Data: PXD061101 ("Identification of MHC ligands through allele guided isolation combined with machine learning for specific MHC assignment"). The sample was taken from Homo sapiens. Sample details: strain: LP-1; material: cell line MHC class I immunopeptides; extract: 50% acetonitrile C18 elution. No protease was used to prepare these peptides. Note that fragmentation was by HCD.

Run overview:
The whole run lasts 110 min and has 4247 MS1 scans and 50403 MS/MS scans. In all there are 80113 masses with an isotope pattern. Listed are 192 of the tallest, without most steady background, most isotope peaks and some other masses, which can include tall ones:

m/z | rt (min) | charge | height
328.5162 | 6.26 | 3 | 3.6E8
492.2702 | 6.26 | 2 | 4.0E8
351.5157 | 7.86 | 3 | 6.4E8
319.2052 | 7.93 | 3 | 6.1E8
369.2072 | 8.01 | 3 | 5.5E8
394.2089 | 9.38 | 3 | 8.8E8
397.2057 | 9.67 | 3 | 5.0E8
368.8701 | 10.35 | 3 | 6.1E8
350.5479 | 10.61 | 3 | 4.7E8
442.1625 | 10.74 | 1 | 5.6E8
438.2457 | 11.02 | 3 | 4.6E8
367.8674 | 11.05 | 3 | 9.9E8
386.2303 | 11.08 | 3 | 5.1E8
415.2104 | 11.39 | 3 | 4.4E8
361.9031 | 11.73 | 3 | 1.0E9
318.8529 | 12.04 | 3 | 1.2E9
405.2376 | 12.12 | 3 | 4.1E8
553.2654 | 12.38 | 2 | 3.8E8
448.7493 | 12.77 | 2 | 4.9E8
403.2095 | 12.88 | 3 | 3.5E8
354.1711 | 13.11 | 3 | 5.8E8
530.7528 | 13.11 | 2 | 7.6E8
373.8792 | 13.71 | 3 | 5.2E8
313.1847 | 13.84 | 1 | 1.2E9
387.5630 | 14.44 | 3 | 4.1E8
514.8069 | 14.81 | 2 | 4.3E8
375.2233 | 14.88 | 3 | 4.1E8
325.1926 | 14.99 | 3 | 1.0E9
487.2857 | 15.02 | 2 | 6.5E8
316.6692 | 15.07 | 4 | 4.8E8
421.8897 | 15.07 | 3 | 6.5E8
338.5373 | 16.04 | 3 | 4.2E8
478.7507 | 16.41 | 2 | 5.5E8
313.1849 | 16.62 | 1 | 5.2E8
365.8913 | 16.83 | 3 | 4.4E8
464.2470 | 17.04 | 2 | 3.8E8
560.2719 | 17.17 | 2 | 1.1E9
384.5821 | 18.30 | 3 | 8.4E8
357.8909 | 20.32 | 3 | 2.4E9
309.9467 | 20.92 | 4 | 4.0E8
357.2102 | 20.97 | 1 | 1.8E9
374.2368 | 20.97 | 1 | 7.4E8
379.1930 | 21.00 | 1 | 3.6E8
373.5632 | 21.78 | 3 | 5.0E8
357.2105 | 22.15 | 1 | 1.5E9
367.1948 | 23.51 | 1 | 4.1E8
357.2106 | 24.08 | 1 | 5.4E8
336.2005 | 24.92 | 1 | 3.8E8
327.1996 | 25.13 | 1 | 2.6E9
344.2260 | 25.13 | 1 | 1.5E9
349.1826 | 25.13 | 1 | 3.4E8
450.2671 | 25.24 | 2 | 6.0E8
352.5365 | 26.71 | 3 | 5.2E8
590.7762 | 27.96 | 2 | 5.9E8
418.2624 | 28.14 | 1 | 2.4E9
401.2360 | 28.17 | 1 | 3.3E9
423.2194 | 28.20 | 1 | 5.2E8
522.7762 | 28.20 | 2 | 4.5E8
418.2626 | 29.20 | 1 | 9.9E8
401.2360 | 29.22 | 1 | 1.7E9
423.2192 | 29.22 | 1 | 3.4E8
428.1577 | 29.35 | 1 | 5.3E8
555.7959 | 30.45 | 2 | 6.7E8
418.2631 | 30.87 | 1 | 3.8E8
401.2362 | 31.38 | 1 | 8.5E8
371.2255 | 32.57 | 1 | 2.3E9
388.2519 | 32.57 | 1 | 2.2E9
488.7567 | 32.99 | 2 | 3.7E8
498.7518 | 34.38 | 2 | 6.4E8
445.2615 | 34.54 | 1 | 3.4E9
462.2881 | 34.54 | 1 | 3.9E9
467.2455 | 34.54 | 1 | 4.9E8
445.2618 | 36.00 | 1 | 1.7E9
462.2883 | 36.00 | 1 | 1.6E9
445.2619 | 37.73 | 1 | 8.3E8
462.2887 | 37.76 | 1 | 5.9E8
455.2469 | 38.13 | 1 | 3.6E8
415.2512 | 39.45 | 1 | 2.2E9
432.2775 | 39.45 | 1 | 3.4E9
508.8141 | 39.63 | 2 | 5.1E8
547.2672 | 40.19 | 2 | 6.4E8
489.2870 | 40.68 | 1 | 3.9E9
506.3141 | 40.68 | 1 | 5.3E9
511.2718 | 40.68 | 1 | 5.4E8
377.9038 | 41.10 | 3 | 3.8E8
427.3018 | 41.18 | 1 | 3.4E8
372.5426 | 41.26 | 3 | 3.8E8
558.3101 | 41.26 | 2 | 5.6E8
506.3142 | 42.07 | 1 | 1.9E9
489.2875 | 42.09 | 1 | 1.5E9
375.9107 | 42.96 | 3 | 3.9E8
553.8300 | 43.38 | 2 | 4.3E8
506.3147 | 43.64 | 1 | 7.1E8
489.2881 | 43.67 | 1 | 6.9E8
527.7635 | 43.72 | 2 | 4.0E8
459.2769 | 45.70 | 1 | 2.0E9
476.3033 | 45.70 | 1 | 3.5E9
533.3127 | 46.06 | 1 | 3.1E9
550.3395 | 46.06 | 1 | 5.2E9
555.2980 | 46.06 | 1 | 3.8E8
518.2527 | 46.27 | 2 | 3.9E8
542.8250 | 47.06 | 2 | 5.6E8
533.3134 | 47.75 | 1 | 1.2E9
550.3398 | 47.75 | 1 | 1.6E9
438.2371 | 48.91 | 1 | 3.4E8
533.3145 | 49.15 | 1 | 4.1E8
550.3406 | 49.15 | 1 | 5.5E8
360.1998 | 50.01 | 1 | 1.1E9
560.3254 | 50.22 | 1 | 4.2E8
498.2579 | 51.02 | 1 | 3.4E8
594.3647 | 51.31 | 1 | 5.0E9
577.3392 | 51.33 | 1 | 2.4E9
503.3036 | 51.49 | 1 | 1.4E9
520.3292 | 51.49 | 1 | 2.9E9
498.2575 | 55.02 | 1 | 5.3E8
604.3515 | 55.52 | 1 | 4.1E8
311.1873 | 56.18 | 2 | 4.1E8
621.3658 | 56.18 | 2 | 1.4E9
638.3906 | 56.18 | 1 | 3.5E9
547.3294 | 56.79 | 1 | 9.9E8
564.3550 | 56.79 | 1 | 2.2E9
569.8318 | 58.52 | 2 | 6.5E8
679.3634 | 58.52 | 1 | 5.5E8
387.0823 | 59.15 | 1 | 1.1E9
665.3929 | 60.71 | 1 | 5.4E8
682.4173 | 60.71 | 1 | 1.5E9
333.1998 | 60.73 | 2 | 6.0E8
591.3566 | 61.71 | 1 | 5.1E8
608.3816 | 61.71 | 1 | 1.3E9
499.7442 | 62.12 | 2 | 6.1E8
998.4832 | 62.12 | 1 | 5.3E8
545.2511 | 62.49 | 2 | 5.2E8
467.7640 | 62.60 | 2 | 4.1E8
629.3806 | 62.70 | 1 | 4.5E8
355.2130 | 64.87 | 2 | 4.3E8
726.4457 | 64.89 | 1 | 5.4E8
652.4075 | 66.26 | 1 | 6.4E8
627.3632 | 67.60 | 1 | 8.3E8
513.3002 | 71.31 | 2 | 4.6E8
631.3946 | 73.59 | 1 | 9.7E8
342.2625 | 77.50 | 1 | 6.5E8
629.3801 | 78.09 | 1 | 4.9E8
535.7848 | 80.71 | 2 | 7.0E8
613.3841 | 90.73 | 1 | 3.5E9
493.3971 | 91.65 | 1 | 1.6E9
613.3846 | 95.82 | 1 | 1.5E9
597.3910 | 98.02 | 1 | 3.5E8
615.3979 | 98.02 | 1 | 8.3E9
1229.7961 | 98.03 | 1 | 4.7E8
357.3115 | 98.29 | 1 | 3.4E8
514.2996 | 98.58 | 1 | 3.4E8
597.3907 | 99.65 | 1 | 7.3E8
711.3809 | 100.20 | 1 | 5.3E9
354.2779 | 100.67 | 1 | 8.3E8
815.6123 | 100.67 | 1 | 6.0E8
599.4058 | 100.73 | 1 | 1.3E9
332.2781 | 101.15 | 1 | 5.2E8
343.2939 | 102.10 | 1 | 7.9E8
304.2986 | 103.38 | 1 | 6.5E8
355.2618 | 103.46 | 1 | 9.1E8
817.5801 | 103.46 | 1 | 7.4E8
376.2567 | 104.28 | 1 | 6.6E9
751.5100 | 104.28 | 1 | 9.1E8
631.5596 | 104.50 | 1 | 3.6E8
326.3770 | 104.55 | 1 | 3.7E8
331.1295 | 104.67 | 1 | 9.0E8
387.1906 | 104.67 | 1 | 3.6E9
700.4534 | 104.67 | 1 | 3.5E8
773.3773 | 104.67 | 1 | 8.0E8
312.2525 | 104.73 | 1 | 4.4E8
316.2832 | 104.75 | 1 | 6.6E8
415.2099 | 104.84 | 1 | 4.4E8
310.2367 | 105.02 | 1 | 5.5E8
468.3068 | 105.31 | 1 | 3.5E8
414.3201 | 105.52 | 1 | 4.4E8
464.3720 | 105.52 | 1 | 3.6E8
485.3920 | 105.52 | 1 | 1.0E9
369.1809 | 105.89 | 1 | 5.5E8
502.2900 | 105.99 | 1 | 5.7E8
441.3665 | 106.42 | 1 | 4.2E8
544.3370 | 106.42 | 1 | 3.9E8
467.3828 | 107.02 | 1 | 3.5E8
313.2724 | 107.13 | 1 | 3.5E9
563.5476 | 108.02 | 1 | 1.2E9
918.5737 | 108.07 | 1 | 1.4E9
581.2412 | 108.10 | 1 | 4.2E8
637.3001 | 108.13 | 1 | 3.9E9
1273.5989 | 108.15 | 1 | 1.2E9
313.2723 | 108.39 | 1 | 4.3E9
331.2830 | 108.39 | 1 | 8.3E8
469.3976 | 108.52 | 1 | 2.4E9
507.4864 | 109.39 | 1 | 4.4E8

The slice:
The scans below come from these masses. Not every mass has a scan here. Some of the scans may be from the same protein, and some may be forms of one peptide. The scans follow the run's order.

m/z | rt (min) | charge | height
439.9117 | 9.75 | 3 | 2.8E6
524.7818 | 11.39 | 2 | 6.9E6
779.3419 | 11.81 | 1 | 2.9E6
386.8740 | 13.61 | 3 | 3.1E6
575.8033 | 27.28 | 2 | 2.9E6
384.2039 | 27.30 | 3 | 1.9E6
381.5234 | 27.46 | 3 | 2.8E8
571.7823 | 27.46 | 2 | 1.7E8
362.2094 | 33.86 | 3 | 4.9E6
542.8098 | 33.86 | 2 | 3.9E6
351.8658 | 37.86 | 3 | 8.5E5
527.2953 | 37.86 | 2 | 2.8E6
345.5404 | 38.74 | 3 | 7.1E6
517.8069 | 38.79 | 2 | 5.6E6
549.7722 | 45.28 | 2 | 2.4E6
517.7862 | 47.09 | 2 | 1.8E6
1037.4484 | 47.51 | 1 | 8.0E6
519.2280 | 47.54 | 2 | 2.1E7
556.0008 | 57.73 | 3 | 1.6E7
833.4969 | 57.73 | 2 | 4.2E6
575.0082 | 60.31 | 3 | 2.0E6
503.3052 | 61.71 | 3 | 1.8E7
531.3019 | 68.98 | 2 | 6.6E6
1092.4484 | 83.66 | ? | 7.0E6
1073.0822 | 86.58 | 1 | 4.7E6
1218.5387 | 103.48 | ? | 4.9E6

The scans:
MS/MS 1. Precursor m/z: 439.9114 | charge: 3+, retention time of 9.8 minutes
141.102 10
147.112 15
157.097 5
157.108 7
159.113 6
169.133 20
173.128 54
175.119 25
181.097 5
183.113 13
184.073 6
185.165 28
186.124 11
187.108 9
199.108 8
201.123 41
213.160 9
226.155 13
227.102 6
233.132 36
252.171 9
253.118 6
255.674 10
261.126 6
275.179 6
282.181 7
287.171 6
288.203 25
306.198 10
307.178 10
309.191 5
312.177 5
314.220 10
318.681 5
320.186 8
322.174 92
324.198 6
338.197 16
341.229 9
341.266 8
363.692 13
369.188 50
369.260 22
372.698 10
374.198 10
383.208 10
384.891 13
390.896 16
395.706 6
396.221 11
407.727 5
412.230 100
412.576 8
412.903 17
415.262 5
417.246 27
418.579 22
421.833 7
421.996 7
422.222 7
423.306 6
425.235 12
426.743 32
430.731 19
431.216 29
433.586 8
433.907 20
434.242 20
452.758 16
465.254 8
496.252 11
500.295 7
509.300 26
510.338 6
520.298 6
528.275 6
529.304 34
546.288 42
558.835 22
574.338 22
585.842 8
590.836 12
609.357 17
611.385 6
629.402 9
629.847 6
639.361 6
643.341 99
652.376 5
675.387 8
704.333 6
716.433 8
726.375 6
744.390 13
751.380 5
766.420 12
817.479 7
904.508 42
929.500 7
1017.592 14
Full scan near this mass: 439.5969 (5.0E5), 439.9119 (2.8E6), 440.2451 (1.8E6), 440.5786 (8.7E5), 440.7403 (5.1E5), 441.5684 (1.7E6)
Interpreted peaks:
175.119,y1 +R
288.203,y2 +I
417.246,y3 +E
546.288,y4 +E
643.341,y5 +P
322.174,y5^2
744.390,y6 +T
372.698,y6^2
929.500,y8 +GK
465.254,y8^2
529.304,y9^2 +K
585.842,y10^2 +I
261.126,b2 +M(+15.99)I
574.338,b5 +KGK
675.387,b6 +T
338.197,b6^2
157.108,y1-H2O
528.275,y4-H2O
726.375,y6-H2O
363.692,y6-H2O^2
520.298,y9-H2O^2
510.338,b5-CH4SO
611.385,b6-CH4SO
233.132,a2
418.579,precursor-CH4SO^3
433.907,precursor-H2O^3
287.171,GKT internal
314.220,KGK internal
434.242,precursor-H2O^3 iso1
Top candidate: M(+15.99)IKGKTPEEIR [99%]
From: S-phase kinase-associated protein 1 (SKP1, P63208)

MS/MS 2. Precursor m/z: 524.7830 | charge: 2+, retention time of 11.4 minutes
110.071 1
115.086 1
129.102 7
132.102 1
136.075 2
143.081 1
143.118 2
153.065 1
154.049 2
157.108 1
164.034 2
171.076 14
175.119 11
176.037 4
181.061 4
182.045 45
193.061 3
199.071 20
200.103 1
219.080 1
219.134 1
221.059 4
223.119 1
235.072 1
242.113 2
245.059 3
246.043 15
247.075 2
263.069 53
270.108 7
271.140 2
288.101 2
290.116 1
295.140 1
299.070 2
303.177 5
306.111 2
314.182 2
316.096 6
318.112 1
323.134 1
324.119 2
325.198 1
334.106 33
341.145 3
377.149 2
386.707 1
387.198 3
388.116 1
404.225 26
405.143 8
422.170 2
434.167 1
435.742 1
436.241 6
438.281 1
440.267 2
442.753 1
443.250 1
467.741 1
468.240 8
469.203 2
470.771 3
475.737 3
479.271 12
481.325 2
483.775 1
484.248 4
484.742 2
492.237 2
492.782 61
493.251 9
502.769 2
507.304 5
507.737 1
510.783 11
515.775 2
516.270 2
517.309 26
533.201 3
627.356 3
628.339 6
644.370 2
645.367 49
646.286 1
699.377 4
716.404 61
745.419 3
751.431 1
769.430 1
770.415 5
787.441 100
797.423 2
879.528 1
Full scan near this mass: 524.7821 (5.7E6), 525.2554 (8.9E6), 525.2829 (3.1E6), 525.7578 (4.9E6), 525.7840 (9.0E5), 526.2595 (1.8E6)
Interpreted peaks: none made
Top candidate: no reliable match

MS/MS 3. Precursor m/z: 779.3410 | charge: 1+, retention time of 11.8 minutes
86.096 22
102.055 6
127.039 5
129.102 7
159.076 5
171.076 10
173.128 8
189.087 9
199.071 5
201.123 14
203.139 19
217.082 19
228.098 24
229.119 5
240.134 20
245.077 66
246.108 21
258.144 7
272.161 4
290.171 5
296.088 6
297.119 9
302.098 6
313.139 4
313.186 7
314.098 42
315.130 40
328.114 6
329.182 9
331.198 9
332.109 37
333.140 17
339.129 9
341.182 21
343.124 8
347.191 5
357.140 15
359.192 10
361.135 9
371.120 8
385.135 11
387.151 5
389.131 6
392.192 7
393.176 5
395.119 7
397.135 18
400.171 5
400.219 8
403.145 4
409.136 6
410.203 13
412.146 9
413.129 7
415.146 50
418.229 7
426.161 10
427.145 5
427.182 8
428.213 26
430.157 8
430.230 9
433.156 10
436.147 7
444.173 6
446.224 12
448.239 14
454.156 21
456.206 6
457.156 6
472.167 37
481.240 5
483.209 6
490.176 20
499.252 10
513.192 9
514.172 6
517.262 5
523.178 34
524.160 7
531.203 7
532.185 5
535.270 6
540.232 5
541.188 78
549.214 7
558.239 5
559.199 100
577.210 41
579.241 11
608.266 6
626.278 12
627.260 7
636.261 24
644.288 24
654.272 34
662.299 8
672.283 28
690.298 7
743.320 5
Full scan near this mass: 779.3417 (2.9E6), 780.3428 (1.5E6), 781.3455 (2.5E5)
Interpreted peaks:
203.139,y2 +IA
290.171,y3 +S
347.191,y4 +G
448.239,y5 +T
535.270,y6 +S
245.077,b2 +DE
332.109,b3 +S
433.156,b4 +T
490.176,b5 +G
577.210,b6 +S
690.298,b7 +I
272.161,y3-H2O
329.182,y4-H2O
430.230,y5-H2O
517.262,y6-H2O
415.146,b4-H2O
472.167,b5-H2O
559.199,b6-H2O
672.283,b7-H2O
217.082,a2
549.214,a6
662.299,a7
228.098,STG-H2O internal
240.134,GSI-H2O internal
246.108,STG internal
258.144,GSI internal
333.140,STGS internal
359.192,TGSI internal
86.096,imm(L/I)
102.055,imm(E)
Top candidate: DESTGSIA [99%]
From: Fructose-bisphosphate aldolase A (ALDOA, P04075)

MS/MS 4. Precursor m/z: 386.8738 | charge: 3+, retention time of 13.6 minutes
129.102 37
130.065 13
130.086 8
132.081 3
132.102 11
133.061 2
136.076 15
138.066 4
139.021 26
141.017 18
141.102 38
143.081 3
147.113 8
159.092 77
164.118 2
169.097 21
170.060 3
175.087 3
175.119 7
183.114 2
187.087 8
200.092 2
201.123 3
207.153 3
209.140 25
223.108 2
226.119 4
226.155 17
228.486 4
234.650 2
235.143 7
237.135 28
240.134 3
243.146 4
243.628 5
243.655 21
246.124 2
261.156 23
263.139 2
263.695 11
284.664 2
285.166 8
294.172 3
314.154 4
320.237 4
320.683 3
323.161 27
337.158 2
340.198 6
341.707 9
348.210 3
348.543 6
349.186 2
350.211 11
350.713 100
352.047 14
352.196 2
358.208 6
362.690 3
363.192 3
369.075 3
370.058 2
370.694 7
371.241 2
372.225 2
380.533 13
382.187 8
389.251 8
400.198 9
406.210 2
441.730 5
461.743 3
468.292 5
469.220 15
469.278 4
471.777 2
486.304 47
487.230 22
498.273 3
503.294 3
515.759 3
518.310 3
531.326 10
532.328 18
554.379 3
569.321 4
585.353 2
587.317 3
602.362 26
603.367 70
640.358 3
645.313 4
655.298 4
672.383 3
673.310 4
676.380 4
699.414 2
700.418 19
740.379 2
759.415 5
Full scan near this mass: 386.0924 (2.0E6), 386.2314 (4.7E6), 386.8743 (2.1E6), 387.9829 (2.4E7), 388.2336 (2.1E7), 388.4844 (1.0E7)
Interpreted peaks:
147.113,y1 +K
261.156,y2 +N
389.251,y3 +K
486.304,y4 +P
243.655,y4^2
672.383,y5 +W
759.415,y6 +S
461.743,y7^2 +Y
237.135,b2 +HV
400.198,b3 +Y
487.230,b4 +S
673.310,b5 +W
337.158,b5^2
129.102,y1-H2O
130.086,y1-NH3
243.146,y2-H2O
371.241,y3-H2O
372.225,y3-NH3
468.292,y4-H2O
469.278,y4-NH3
235.143,y4-NH3^2
382.187,b3-H2O
469.220,b4-H2O
655.298,b5-H2O
209.140,a2
645.313,a5
340.198,PKN internal
136.076,imm(Y)
159.092,imm(W)
Top candidate: HVYSWPKNK [99%]
From: E3 ubiquitin ligase TRAF3IP2 (TRAF3IP2, O43734)
Apparently also in the isolation window: APATRAAL/2 at m/z 385.73, with y1 132.102, b2 169.097, b3 240.134, y5 531.326, y6 602.362, y7 699.414

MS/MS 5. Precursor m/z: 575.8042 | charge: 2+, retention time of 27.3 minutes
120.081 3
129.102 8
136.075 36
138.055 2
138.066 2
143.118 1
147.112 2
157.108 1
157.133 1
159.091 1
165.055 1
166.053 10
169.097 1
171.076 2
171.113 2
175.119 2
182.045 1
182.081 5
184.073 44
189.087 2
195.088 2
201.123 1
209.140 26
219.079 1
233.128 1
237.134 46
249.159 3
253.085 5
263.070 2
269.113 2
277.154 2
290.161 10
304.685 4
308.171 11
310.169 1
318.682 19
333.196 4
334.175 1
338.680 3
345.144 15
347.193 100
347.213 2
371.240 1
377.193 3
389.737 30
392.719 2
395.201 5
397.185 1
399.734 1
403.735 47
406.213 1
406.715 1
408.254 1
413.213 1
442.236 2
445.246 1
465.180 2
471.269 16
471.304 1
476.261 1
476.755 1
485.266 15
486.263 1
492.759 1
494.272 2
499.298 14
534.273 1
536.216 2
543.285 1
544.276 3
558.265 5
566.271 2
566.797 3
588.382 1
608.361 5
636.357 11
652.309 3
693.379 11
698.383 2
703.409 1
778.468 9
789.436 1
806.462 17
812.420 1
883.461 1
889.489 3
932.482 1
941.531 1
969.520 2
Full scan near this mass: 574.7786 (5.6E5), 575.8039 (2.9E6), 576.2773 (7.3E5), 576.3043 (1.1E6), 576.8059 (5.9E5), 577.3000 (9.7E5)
Interpreted peaks:
182.081,y1 +Y
345.144,y2 +Y
652.309,y5 +HGL
371.240,b3 +RTL
499.298,b4 +Q
636.357,b5 +H
318.682,b5^2
693.379,b6 +G
347.193,b6^2
806.462,b7 +L
403.735,b7^2
969.520,b8 +Y
485.266,b8^2
310.169,b5-NH3^2
338.680,b6-NH3^2
789.436,b7-NH3
476.261,b8-H2O^2
476.755,b8-NH3^2
471.304,a4
608.361,a5
778.468,a7
941.531,a8
566.797,precursor-H2O^2
143.118,GL-CO internal
171.113,GL internal
195.088,HG internal
249.159,LY-CO internal
277.154,LY internal
308.171,HGL internal
334.175,GLY internal
136.075,imm(Y)
Top candidate: RTLQHGLYY [99%]
From: Msx2-interacting protein (SPEN, Q96T58)

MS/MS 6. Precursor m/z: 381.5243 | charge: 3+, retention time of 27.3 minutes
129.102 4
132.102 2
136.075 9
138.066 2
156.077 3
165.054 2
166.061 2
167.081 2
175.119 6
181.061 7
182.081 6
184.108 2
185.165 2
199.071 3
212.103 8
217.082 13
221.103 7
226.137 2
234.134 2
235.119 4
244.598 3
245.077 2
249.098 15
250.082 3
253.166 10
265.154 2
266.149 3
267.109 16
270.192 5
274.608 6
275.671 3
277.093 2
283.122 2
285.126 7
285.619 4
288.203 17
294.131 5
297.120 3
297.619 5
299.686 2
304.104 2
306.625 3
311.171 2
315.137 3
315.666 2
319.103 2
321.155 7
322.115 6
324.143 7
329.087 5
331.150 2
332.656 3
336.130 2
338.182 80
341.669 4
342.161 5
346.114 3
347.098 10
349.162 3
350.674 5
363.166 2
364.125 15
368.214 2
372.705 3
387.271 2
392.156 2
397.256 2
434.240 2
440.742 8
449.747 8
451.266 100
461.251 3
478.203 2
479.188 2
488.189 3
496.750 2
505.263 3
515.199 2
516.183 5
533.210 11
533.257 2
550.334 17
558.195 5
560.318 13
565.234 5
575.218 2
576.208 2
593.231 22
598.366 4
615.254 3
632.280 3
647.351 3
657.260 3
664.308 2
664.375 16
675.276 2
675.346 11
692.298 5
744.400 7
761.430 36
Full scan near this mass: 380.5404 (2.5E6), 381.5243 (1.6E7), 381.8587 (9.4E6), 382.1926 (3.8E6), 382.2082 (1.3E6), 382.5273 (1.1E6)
Interpreted peaks:
182.081,y1 +Y
338.182,y2 +R
451.266,y3 +I
226.137,y3^2
550.334,y4 +V
275.671,y4^2
664.375,y5 +N
761.430,y6 +P
449.747,y7^2 +H
245.077,b2 +DE
479.188,b4 +HP
593.231,b5 +N
297.120,b5^2
692.298,b6 +V
321.155,y2-NH3
434.240,y3-NH3
647.351,y5-NH3
744.400,y6-NH3
372.705,y6-NH3^2
505.263,y8-H2O^2
364.125,b3-H2O
575.218,b5-H2O
576.208,b5-NH3
675.276,b6-NH3
217.082,a2
565.234,a5
664.308,a6
184.108,PN-CO internal
212.103,PN internal
235.119,HP internal
249.098,EH-H2O internal
267.109,EH internal
270.192,IR internal
311.171,PNV internal
349.162,HPN internal
478.203,EHPN internal
136.075,imm(Y)
Top candidate: DEHPNVIRY [99%]
From: Serine/threonine-protein kinase/endoribonuclease IRE1 (ERN1, O75460)

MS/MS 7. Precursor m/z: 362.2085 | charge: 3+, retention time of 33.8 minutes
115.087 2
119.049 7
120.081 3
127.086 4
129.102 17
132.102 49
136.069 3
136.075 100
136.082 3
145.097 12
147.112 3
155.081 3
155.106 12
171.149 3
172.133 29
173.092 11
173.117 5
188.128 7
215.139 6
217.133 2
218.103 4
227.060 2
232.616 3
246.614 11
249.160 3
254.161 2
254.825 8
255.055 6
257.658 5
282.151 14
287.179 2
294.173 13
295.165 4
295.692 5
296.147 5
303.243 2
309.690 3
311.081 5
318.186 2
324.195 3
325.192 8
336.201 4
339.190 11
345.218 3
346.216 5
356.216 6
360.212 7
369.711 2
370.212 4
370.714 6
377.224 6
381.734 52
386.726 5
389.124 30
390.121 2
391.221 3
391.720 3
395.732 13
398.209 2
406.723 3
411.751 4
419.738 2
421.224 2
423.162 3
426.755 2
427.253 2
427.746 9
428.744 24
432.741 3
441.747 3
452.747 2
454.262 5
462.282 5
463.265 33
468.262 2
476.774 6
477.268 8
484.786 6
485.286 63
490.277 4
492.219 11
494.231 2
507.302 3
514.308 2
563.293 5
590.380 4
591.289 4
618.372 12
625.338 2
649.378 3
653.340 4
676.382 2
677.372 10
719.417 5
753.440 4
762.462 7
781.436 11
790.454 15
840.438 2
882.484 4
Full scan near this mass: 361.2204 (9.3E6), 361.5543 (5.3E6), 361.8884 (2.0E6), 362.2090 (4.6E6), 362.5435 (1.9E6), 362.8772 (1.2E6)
Interpreted peaks:
132.102,y1 +L
295.165,y2 +Y
173.092,b2 +AT
514.308,b5 +KGR
257.658,b5^2
677.372,b6 +Y
339.190,b6^2
790.454,b7 +I
395.732,b7^2
477.268,b8^2 +Y
155.081,b2-H2O
386.726,b7-H2O^2
468.262,b8-H2O^2
145.097,a2
649.378,a6
762.462,a7
490.277,GRYI internal
136.075,imm(Y)
Top candidate: ATKGRYIYL [99%]
From: Protein Shroom3 (SHROOM3, Q8TF72)

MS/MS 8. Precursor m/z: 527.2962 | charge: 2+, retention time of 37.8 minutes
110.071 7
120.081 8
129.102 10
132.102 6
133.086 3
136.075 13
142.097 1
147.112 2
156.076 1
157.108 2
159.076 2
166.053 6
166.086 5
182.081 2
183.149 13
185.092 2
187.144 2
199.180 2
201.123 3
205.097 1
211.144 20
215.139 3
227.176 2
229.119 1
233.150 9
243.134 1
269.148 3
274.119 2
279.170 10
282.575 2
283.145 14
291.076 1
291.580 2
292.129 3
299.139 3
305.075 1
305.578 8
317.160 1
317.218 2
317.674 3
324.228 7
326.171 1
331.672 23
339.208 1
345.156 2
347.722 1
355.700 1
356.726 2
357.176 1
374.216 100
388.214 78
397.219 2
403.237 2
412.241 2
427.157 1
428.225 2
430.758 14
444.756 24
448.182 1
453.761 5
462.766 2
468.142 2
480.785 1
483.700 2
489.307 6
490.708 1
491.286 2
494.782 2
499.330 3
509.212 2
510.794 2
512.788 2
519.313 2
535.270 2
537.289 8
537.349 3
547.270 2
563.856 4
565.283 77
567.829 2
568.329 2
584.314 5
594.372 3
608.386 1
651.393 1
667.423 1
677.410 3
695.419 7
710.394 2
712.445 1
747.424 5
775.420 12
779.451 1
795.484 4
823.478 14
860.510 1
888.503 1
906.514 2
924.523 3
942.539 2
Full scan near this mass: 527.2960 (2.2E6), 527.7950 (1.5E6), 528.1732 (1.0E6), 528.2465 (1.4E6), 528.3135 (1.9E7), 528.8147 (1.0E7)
Interpreted peaks:
166.086,y1 +F
279.170,y2 +I
489.307,y4 +PL
428.225,b4
565.283,b5 +H
283.145,b5^2
331.672,b6^2 +P
775.420,b7 +L
388.214,b7^2
888.503,b8 +I
444.756,b8^2
547.270,b5-H2O
537.289,a5
747.424,a7
860.510,a8
183.149,PL-CO internal
185.092,PS internal
199.180,LI-CO internal
211.144,PL internal
227.176,LI internal
324.228,PLI internal
110.071,imm(H)
120.081,imm(F)
Top candidate: RPSSHPLIF [99%]
From: Transmembrane 9 superfamily member 3 (TM9SF3, Q9HD45)

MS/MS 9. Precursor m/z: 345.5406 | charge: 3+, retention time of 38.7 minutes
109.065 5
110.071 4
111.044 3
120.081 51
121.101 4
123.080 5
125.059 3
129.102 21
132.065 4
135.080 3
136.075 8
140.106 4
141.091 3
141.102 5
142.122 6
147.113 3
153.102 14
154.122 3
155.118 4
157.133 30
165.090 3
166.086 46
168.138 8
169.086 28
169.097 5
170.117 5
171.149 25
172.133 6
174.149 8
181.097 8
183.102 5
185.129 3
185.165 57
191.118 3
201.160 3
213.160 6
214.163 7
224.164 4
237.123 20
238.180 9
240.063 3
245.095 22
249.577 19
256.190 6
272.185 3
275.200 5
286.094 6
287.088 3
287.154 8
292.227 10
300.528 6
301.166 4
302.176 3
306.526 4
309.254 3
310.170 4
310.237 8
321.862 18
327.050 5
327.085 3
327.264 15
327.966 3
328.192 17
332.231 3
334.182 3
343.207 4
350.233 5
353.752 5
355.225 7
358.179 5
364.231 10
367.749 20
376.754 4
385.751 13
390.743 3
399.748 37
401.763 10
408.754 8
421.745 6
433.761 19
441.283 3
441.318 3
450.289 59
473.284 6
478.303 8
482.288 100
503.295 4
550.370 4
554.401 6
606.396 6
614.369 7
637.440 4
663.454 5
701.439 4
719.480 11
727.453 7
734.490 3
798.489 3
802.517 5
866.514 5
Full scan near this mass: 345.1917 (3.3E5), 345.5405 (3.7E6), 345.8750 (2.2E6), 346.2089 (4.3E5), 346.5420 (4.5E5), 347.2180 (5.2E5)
Interpreted peaks:
166.086,y1 +F
237.123,y2 +A
478.303,y4 +KI
606.396,y5 +K
719.480,y6 +I
866.514,y7 +M(+15.99)
433.761,y7^2
482.288,y8^2 +P
321.862,y8^3
169.097,b2 +AP
343.207,b6^2
798.489,b7 +I
399.748,b7^2
802.517,y7-CH4SO
401.763,y7-CH4SO^2
450.289,y8-CH4SO^2
734.490,b7-CH4SO
390.743,b7-H2O^2
141.102,a2
358.179,PM(+15.99)I internal
441.318,KKIA internal
614.369,PM(+15.99)IKK internal
727.453,PM(+15.99)IKKI internal
120.081,imm(F)
Top candidate: APM(+15.99)IKKIAF [99%]
From: Telomere-associated protein RIF1 (RIF1, Q5UIP0)

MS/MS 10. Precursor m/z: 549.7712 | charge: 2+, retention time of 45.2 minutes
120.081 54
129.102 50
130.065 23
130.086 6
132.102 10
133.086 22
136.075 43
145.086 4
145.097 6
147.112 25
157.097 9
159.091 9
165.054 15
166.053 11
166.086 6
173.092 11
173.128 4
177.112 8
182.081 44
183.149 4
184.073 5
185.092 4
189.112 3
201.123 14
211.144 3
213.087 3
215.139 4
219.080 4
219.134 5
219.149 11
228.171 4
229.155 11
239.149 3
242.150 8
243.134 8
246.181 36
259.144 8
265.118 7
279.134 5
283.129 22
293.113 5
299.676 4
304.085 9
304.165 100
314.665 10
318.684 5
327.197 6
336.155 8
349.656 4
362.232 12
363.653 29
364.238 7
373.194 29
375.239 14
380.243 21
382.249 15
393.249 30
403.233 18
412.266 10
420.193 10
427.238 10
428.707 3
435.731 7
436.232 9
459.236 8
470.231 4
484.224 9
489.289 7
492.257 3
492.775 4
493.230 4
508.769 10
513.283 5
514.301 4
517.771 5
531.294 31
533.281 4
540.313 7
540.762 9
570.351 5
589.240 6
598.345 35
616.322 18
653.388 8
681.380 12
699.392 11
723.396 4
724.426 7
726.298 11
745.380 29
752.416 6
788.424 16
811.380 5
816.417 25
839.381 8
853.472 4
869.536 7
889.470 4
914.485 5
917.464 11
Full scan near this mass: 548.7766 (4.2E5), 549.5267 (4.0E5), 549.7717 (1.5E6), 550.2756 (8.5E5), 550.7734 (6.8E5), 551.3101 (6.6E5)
Interpreted peaks:
182.081,y1 +Y
283.129,y2 +T
412.266,b4
598.345,b5 +W
299.676,b5^2
745.380,b6 +M(+15.99)
373.194,b6^2
816.417,b7 +A
917.464,b8 +T
459.236,b8^2
265.118,y2-H2O
336.155,y3-H2O
681.380,b6-CH4SO
752.416,b7-CH4SO
853.472,b8-CH4SO
570.351,a5
788.424,a7
889.470,a8
517.771,precursor-CH4SO^2
540.762,precursor-H2O^2
136.075,imm(Y)
159.091,imm(W)
Top candidate: RIAAWM(+15.99)ATY [95%]
From: Bcl-2-like protein 1 (BCL2L1, Q07817)

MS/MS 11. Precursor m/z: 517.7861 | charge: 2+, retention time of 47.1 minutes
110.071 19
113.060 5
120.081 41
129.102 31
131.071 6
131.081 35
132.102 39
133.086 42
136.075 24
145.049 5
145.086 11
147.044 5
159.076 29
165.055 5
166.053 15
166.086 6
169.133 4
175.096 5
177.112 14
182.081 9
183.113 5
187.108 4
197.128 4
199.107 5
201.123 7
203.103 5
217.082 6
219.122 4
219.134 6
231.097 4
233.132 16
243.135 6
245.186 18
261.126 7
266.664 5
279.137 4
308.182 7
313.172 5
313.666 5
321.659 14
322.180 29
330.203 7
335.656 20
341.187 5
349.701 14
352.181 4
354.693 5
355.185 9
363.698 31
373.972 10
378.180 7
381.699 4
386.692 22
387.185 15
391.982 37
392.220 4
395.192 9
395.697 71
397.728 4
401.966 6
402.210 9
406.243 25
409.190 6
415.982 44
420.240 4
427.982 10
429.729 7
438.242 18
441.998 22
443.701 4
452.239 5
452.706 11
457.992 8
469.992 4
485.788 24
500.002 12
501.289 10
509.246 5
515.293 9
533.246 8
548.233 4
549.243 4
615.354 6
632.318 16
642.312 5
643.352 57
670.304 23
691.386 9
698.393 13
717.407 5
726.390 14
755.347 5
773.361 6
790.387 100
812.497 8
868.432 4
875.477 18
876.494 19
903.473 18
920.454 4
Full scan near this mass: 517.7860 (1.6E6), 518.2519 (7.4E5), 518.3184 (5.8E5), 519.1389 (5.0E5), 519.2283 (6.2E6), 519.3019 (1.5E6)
Interpreted peaks:
132.102,y1 +L
245.186,y2 +I
392.220,y3 +M(+15.99)
876.494,y7
159.076,b2 +SA
402.210,b4 +SR
515.293,b5 +L
643.352,b6 +Q
322.180,b6^2
790.387,b7 +M(+15.99)
395.697,b7^2
903.473,b8 +I
452.239,b8^2
812.497,y7-CH4SO
313.172,b6-H2O^2
313.666,b6-NH3^2
726.390,b7-CH4SO
773.361,b7-NH3
386.692,b7-H2O^2
387.185,b7-NH3^2
131.081,a2
615.354,a6
875.477,a8
485.788,precursor-CH4SO^2
Top candidate: SASRLQM(+15.99)IL [99%]
From: tRNA (32-2'-O)-methyltransferase regulator THADA (THADA, Q6YHU6)

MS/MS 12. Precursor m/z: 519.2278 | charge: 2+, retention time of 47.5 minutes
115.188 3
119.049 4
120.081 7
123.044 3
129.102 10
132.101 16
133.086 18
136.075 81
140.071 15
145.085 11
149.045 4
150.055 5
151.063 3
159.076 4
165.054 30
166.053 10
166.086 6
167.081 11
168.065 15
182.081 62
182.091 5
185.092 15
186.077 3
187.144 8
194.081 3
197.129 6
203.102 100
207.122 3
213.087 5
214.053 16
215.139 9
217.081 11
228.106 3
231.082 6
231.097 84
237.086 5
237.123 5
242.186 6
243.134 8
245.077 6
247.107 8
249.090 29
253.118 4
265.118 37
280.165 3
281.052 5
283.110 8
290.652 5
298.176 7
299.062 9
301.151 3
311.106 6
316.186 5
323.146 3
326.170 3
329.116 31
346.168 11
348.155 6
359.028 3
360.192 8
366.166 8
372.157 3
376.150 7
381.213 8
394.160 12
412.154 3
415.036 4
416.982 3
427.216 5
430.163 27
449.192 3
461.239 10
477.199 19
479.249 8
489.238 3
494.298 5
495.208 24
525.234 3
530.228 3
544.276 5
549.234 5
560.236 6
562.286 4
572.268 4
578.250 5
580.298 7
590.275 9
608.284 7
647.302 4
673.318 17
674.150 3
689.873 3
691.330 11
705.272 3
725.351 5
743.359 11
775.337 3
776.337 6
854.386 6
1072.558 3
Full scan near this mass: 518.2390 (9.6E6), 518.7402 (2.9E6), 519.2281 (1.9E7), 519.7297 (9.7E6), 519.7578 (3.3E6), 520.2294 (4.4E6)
Interpreted peaks:
182.081,y1 +Y
329.116,y2 +M(+15.99)
430.163,y3 +T
231.097,b2 +TE
394.160,b3 +Y
495.208,b4 +T
265.118,y2-CH4SO
311.106,y2-H2O
412.154,y3-H2O
479.249,y4-CH4SO
525.234,y4-H2O
580.298,y5-CH4SO
743.359,y6-CH4SO
213.087,b2-H2O
376.150,b3-H2O
477.199,b4-H2O
691.330,b6-H2O
203.102,a2
366.166,a3
187.144,TI-CO internal
197.129,TI-H2O internal
215.139,TI internal
249.090,TM(+15.99) internal
298.176,TIT-H2O internal
316.186,TIT internal
136.075,imm(Y)
Top candidate: TEYTITM(+15.99)Y [99%]
From: Serine/threonine-protein kinase/endoribonuclease IRE1 (ERN1, O75460)

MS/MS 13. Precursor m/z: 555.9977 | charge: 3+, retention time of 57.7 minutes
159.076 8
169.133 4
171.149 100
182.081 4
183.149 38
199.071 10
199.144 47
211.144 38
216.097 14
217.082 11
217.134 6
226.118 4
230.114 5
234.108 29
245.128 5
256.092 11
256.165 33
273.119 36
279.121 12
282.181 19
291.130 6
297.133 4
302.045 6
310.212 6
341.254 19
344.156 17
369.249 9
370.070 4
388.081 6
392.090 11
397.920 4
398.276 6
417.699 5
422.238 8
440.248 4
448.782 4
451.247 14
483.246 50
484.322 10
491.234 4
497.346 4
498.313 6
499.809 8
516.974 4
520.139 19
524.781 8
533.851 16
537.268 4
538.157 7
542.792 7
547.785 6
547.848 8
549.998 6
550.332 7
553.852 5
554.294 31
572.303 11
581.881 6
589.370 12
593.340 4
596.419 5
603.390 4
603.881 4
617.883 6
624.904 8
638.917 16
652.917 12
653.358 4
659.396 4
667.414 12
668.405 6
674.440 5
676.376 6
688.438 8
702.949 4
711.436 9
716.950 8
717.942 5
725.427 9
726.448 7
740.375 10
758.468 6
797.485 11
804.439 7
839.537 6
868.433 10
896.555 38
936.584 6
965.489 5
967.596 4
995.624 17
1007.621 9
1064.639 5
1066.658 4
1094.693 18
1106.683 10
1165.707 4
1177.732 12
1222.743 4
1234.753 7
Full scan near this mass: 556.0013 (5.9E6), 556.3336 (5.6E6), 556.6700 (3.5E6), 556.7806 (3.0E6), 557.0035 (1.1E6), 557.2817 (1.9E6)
Interpreted peaks:
234.108,y2 +TN
291.130,y3 +G
572.303,y6 +PLA
199.144,b2 +VV
256.165,b3 +G
369.249,b4 +I
497.346,b5 +K
711.436,b7 +VD
839.537,b8 +K
896.555,b9 +G
448.782,b9^2
995.624,b10 +V
498.313,b10^2
1094.693,b11 +V
547.848,b11^2
652.917,b13^2 +PL
688.438,b14^2 +A
716.950,b15^2 +G
216.097,y2-H2O
217.082,y2-NH3
273.119,y3-H2O
344.156,y4-H2O
554.294,y6-H2O
653.358,y7-H2O
725.427,y15-H2O^2
758.468,b16-H2O^2
171.149,a2
341.254,a4
549.998,precursor-H2O^3
159.076,GT internal
183.149,PL-CO internal
211.144,PL internal
230.114,AGT internal
282.181,PLA internal
310.212,VPL internal
398.276,VGIK internal
440.248,PLAGT internal
550.332,precursor-H2O^3 iso1
Top candidate: VVGIKVDKGVVPLAGTN [90%]
From: Fructose-bisphosphate aldolase A (ALDOA, P04075)

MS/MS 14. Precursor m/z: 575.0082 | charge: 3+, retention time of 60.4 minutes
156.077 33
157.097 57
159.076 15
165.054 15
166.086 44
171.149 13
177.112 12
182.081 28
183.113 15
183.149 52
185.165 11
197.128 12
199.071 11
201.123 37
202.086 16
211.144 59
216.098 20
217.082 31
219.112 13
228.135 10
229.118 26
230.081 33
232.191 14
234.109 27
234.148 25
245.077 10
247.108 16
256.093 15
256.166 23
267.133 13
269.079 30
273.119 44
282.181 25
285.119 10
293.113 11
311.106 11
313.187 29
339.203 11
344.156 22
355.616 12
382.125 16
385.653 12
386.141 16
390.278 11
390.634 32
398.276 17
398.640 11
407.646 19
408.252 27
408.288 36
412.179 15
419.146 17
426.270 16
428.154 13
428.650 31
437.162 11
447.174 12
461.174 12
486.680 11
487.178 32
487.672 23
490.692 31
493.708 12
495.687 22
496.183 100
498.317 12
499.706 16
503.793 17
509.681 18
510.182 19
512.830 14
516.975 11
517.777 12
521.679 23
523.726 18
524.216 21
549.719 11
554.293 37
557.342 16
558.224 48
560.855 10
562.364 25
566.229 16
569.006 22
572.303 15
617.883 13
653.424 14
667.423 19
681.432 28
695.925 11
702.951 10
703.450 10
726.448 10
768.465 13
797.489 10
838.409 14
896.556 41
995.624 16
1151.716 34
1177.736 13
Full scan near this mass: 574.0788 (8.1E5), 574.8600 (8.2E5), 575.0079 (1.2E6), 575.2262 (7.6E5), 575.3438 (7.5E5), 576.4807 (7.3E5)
Against scan 13, the neutral mass is about 57.03 Da heavier. Recurring here: that scan's y2 and y6. Shifted by that mass, divided by the ion's charge: that scan's b4 to 426.270 (b5 here), b7 to 768.465 (b8 here), b8 to 896.556 (b9 here), b11 to 1151.716 (b12 here), b13^2 to 681.432 (b14^2 here).
Interpreted peaks:
234.109,y2 +TN
572.303,y6
157.097,b2 +GV
256.166,b3 +V
313.187,b4 +G
426.270,b5 +I
768.465,b8 +KVD
896.556,b9 +K
1151.716,b12 +GVV
681.432,b14^2 +PL
216.098,y2-H2O
217.082,y2-NH3
273.119,y3-H2O
344.156,y4-H2O
554.293,y6-H2O
398.276,a5
569.006,precursor-H2O^3
282.181,PLA internal
339.203,PLAG internal
Top candidate: GVVGIKVDKGVVPLAGTN [98%]
From: Fructose-bisphosphate aldolase A (ALDOA, P04075)

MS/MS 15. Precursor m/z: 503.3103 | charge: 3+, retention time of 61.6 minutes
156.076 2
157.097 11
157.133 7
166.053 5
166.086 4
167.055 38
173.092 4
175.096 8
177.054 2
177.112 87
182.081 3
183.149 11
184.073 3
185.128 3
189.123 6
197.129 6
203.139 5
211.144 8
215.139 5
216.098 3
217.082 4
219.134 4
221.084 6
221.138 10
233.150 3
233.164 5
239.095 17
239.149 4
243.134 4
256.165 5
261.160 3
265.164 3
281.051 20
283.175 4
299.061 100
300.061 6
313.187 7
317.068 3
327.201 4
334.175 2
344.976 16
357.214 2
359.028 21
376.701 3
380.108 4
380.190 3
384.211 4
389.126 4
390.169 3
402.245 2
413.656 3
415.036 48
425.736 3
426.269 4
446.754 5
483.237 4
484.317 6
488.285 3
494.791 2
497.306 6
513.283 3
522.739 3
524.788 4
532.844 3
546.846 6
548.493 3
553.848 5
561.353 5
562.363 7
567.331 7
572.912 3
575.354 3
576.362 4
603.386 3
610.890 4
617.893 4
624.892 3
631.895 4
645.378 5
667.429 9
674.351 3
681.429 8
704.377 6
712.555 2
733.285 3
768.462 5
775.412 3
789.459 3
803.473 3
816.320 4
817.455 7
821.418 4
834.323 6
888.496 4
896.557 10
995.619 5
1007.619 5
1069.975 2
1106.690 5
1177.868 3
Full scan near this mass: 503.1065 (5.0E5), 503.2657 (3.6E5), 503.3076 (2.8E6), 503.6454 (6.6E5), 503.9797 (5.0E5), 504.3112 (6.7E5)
Against scan 14, this peptide measures about 215.09 Da lighter. Recurring here: that scan's b2, b3, b4, b5, b8, b9 and b14^2. Shifted by that mass: scan 14's y6 to 357.214 (y4 here).
Interpreted peaks:
357.214,y4
157.097,b2 +GV
256.165,b3 +V
313.187,b4 +G
426.269,b5 +I
768.462,b8 +KVD
896.557,b9 +K
576.362,b12^2 +GVV
624.892,b13^2 +P
681.429,b14^2 +L
497.306,precursor-H2O^3
Top candidate: GVVGIKVDKGVVPLAG [90%]
From: Fructose-bisphosphate aldolase A (ALDOA, P04075)

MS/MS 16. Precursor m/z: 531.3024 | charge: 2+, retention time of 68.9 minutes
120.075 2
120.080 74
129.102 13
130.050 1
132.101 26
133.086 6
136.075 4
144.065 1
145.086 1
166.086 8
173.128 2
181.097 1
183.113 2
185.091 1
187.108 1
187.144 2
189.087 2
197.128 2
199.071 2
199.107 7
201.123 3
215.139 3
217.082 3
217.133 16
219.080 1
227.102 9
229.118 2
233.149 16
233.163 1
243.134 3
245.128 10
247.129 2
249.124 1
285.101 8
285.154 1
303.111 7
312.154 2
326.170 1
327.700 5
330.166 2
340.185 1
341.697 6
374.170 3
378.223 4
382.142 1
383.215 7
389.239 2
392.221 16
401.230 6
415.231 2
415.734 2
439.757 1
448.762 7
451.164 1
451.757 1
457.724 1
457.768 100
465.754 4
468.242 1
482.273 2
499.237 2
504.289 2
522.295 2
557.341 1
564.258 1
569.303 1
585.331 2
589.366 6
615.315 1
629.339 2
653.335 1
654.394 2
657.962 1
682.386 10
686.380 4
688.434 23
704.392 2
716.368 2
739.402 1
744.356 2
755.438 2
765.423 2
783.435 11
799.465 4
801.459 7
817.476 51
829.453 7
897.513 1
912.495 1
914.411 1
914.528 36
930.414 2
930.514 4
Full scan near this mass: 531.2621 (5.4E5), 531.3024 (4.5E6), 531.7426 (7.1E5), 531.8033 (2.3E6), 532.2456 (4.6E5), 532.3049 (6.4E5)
Interpreted peaks:
132.101,y1 +L
233.149,y2 +T
589.366,y5 +RSL
688.434,y6 +V
817.476,y7 +E
914.528,y8 +P
457.768,y8^2
245.128,b2 +FP
374.170,b3 +E
629.339,b5 +VR
716.368,b6 +S
829.453,b7 +L
415.231,b7^2
465.754,b8^2 +T
215.139,y2-H2O
799.465,y7-H2O
448.762,y8-H2O^2
912.495,b8-H2O
217.133,a2
801.459,a7
522.295,precursor-H2O^2
173.128,SL-CO internal
183.113,SL-H2O internal
199.107,PE-CO internal
201.123,SL internal
227.102,PE internal
229.118,EV internal
326.170,PEV internal
482.273,PEVR internal
569.303,PEVRS internal
682.386,PEVRSL internal
120.080,imm(F)
Top candidate: FPEVRSLTL [99%]
From: tRNA (32-2'-O)-methyltransferase regulator THADA (THADA, Q6YHU6)

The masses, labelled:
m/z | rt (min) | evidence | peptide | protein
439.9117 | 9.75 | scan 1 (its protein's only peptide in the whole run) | M(+15.99)IKGKTPEEIR | SKP1 (rests on one peptide)
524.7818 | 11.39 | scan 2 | unassigned | -
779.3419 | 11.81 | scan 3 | DESTGSIA | ALDOA
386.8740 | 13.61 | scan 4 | HVYSWPKNK | TRAF3IP2
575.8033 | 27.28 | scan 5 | RTLQHGLYY | SPEN
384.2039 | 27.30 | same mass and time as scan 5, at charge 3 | RTLQHGLYY | SPEN
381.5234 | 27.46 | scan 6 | DEHPNVIRY | ERN1
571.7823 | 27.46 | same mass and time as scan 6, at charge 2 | DEHPNVIRY | ERN1
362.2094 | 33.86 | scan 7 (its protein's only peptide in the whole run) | ATKGRYIYL | SHROOM3 (rests on one peptide)
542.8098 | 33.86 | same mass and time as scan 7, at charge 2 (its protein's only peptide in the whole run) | ATKGRYIYL | SHROOM3 (rests on one peptide)
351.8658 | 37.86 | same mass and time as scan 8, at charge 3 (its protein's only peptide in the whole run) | RPSSHPLIF | TM9SF3 (rests on one peptide)
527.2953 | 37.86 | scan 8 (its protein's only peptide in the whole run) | RPSSHPLIF | TM9SF3 (rests on one peptide)
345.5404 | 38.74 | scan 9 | APM(+15.99)IKKIAF | RIF1
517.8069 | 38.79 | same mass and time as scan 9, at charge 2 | APM(+15.99)IKKIAF | RIF1
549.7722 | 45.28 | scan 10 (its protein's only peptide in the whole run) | RIAAWM(+15.99)ATY | BCL2L1 (rests on one peptide)
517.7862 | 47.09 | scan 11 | SASRLQM(+15.99)IL | THADA
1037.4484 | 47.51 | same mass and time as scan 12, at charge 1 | TEYTITM(+15.99)Y | ERN1
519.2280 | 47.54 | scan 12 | TEYTITM(+15.99)Y | ERN1
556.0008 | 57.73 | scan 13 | VVGIKVDKGVVPLAGTN | ALDOA
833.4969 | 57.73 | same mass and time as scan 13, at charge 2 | VVGIKVDKGVVPLAGTN | ALDOA
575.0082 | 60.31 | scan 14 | GVVGIKVDKGVVPLAGTN | ALDOA
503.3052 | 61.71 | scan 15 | GVVGIKVDKGVVPLAG | ALDOA
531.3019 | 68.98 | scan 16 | FPEVRSLTL | THADA
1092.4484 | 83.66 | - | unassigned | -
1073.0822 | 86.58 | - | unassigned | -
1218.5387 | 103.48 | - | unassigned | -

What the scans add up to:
- Scans 3, 13, 14 and 15: 4 peptides of Fructose-bisphosphate aldolase A (ALDOA, P04075). These scans cover residues 34-41 and 103-120 of its 364 residues.
- Scans 6 and 12: 2 peptides of Serine/threonine-protein kinase/endoribonuclease IRE1 (ERN1, O75460). These scans cover residues 159-166 and 620-628 of its 977 residues.
- Scans 11 and 16: 2 peptides of tRNA (32-2'-O)-methyltransferase regulator THADA (THADA, Q6YHU6). These scans cover residues 984-992 and 1553-1561 of its 1953 residues.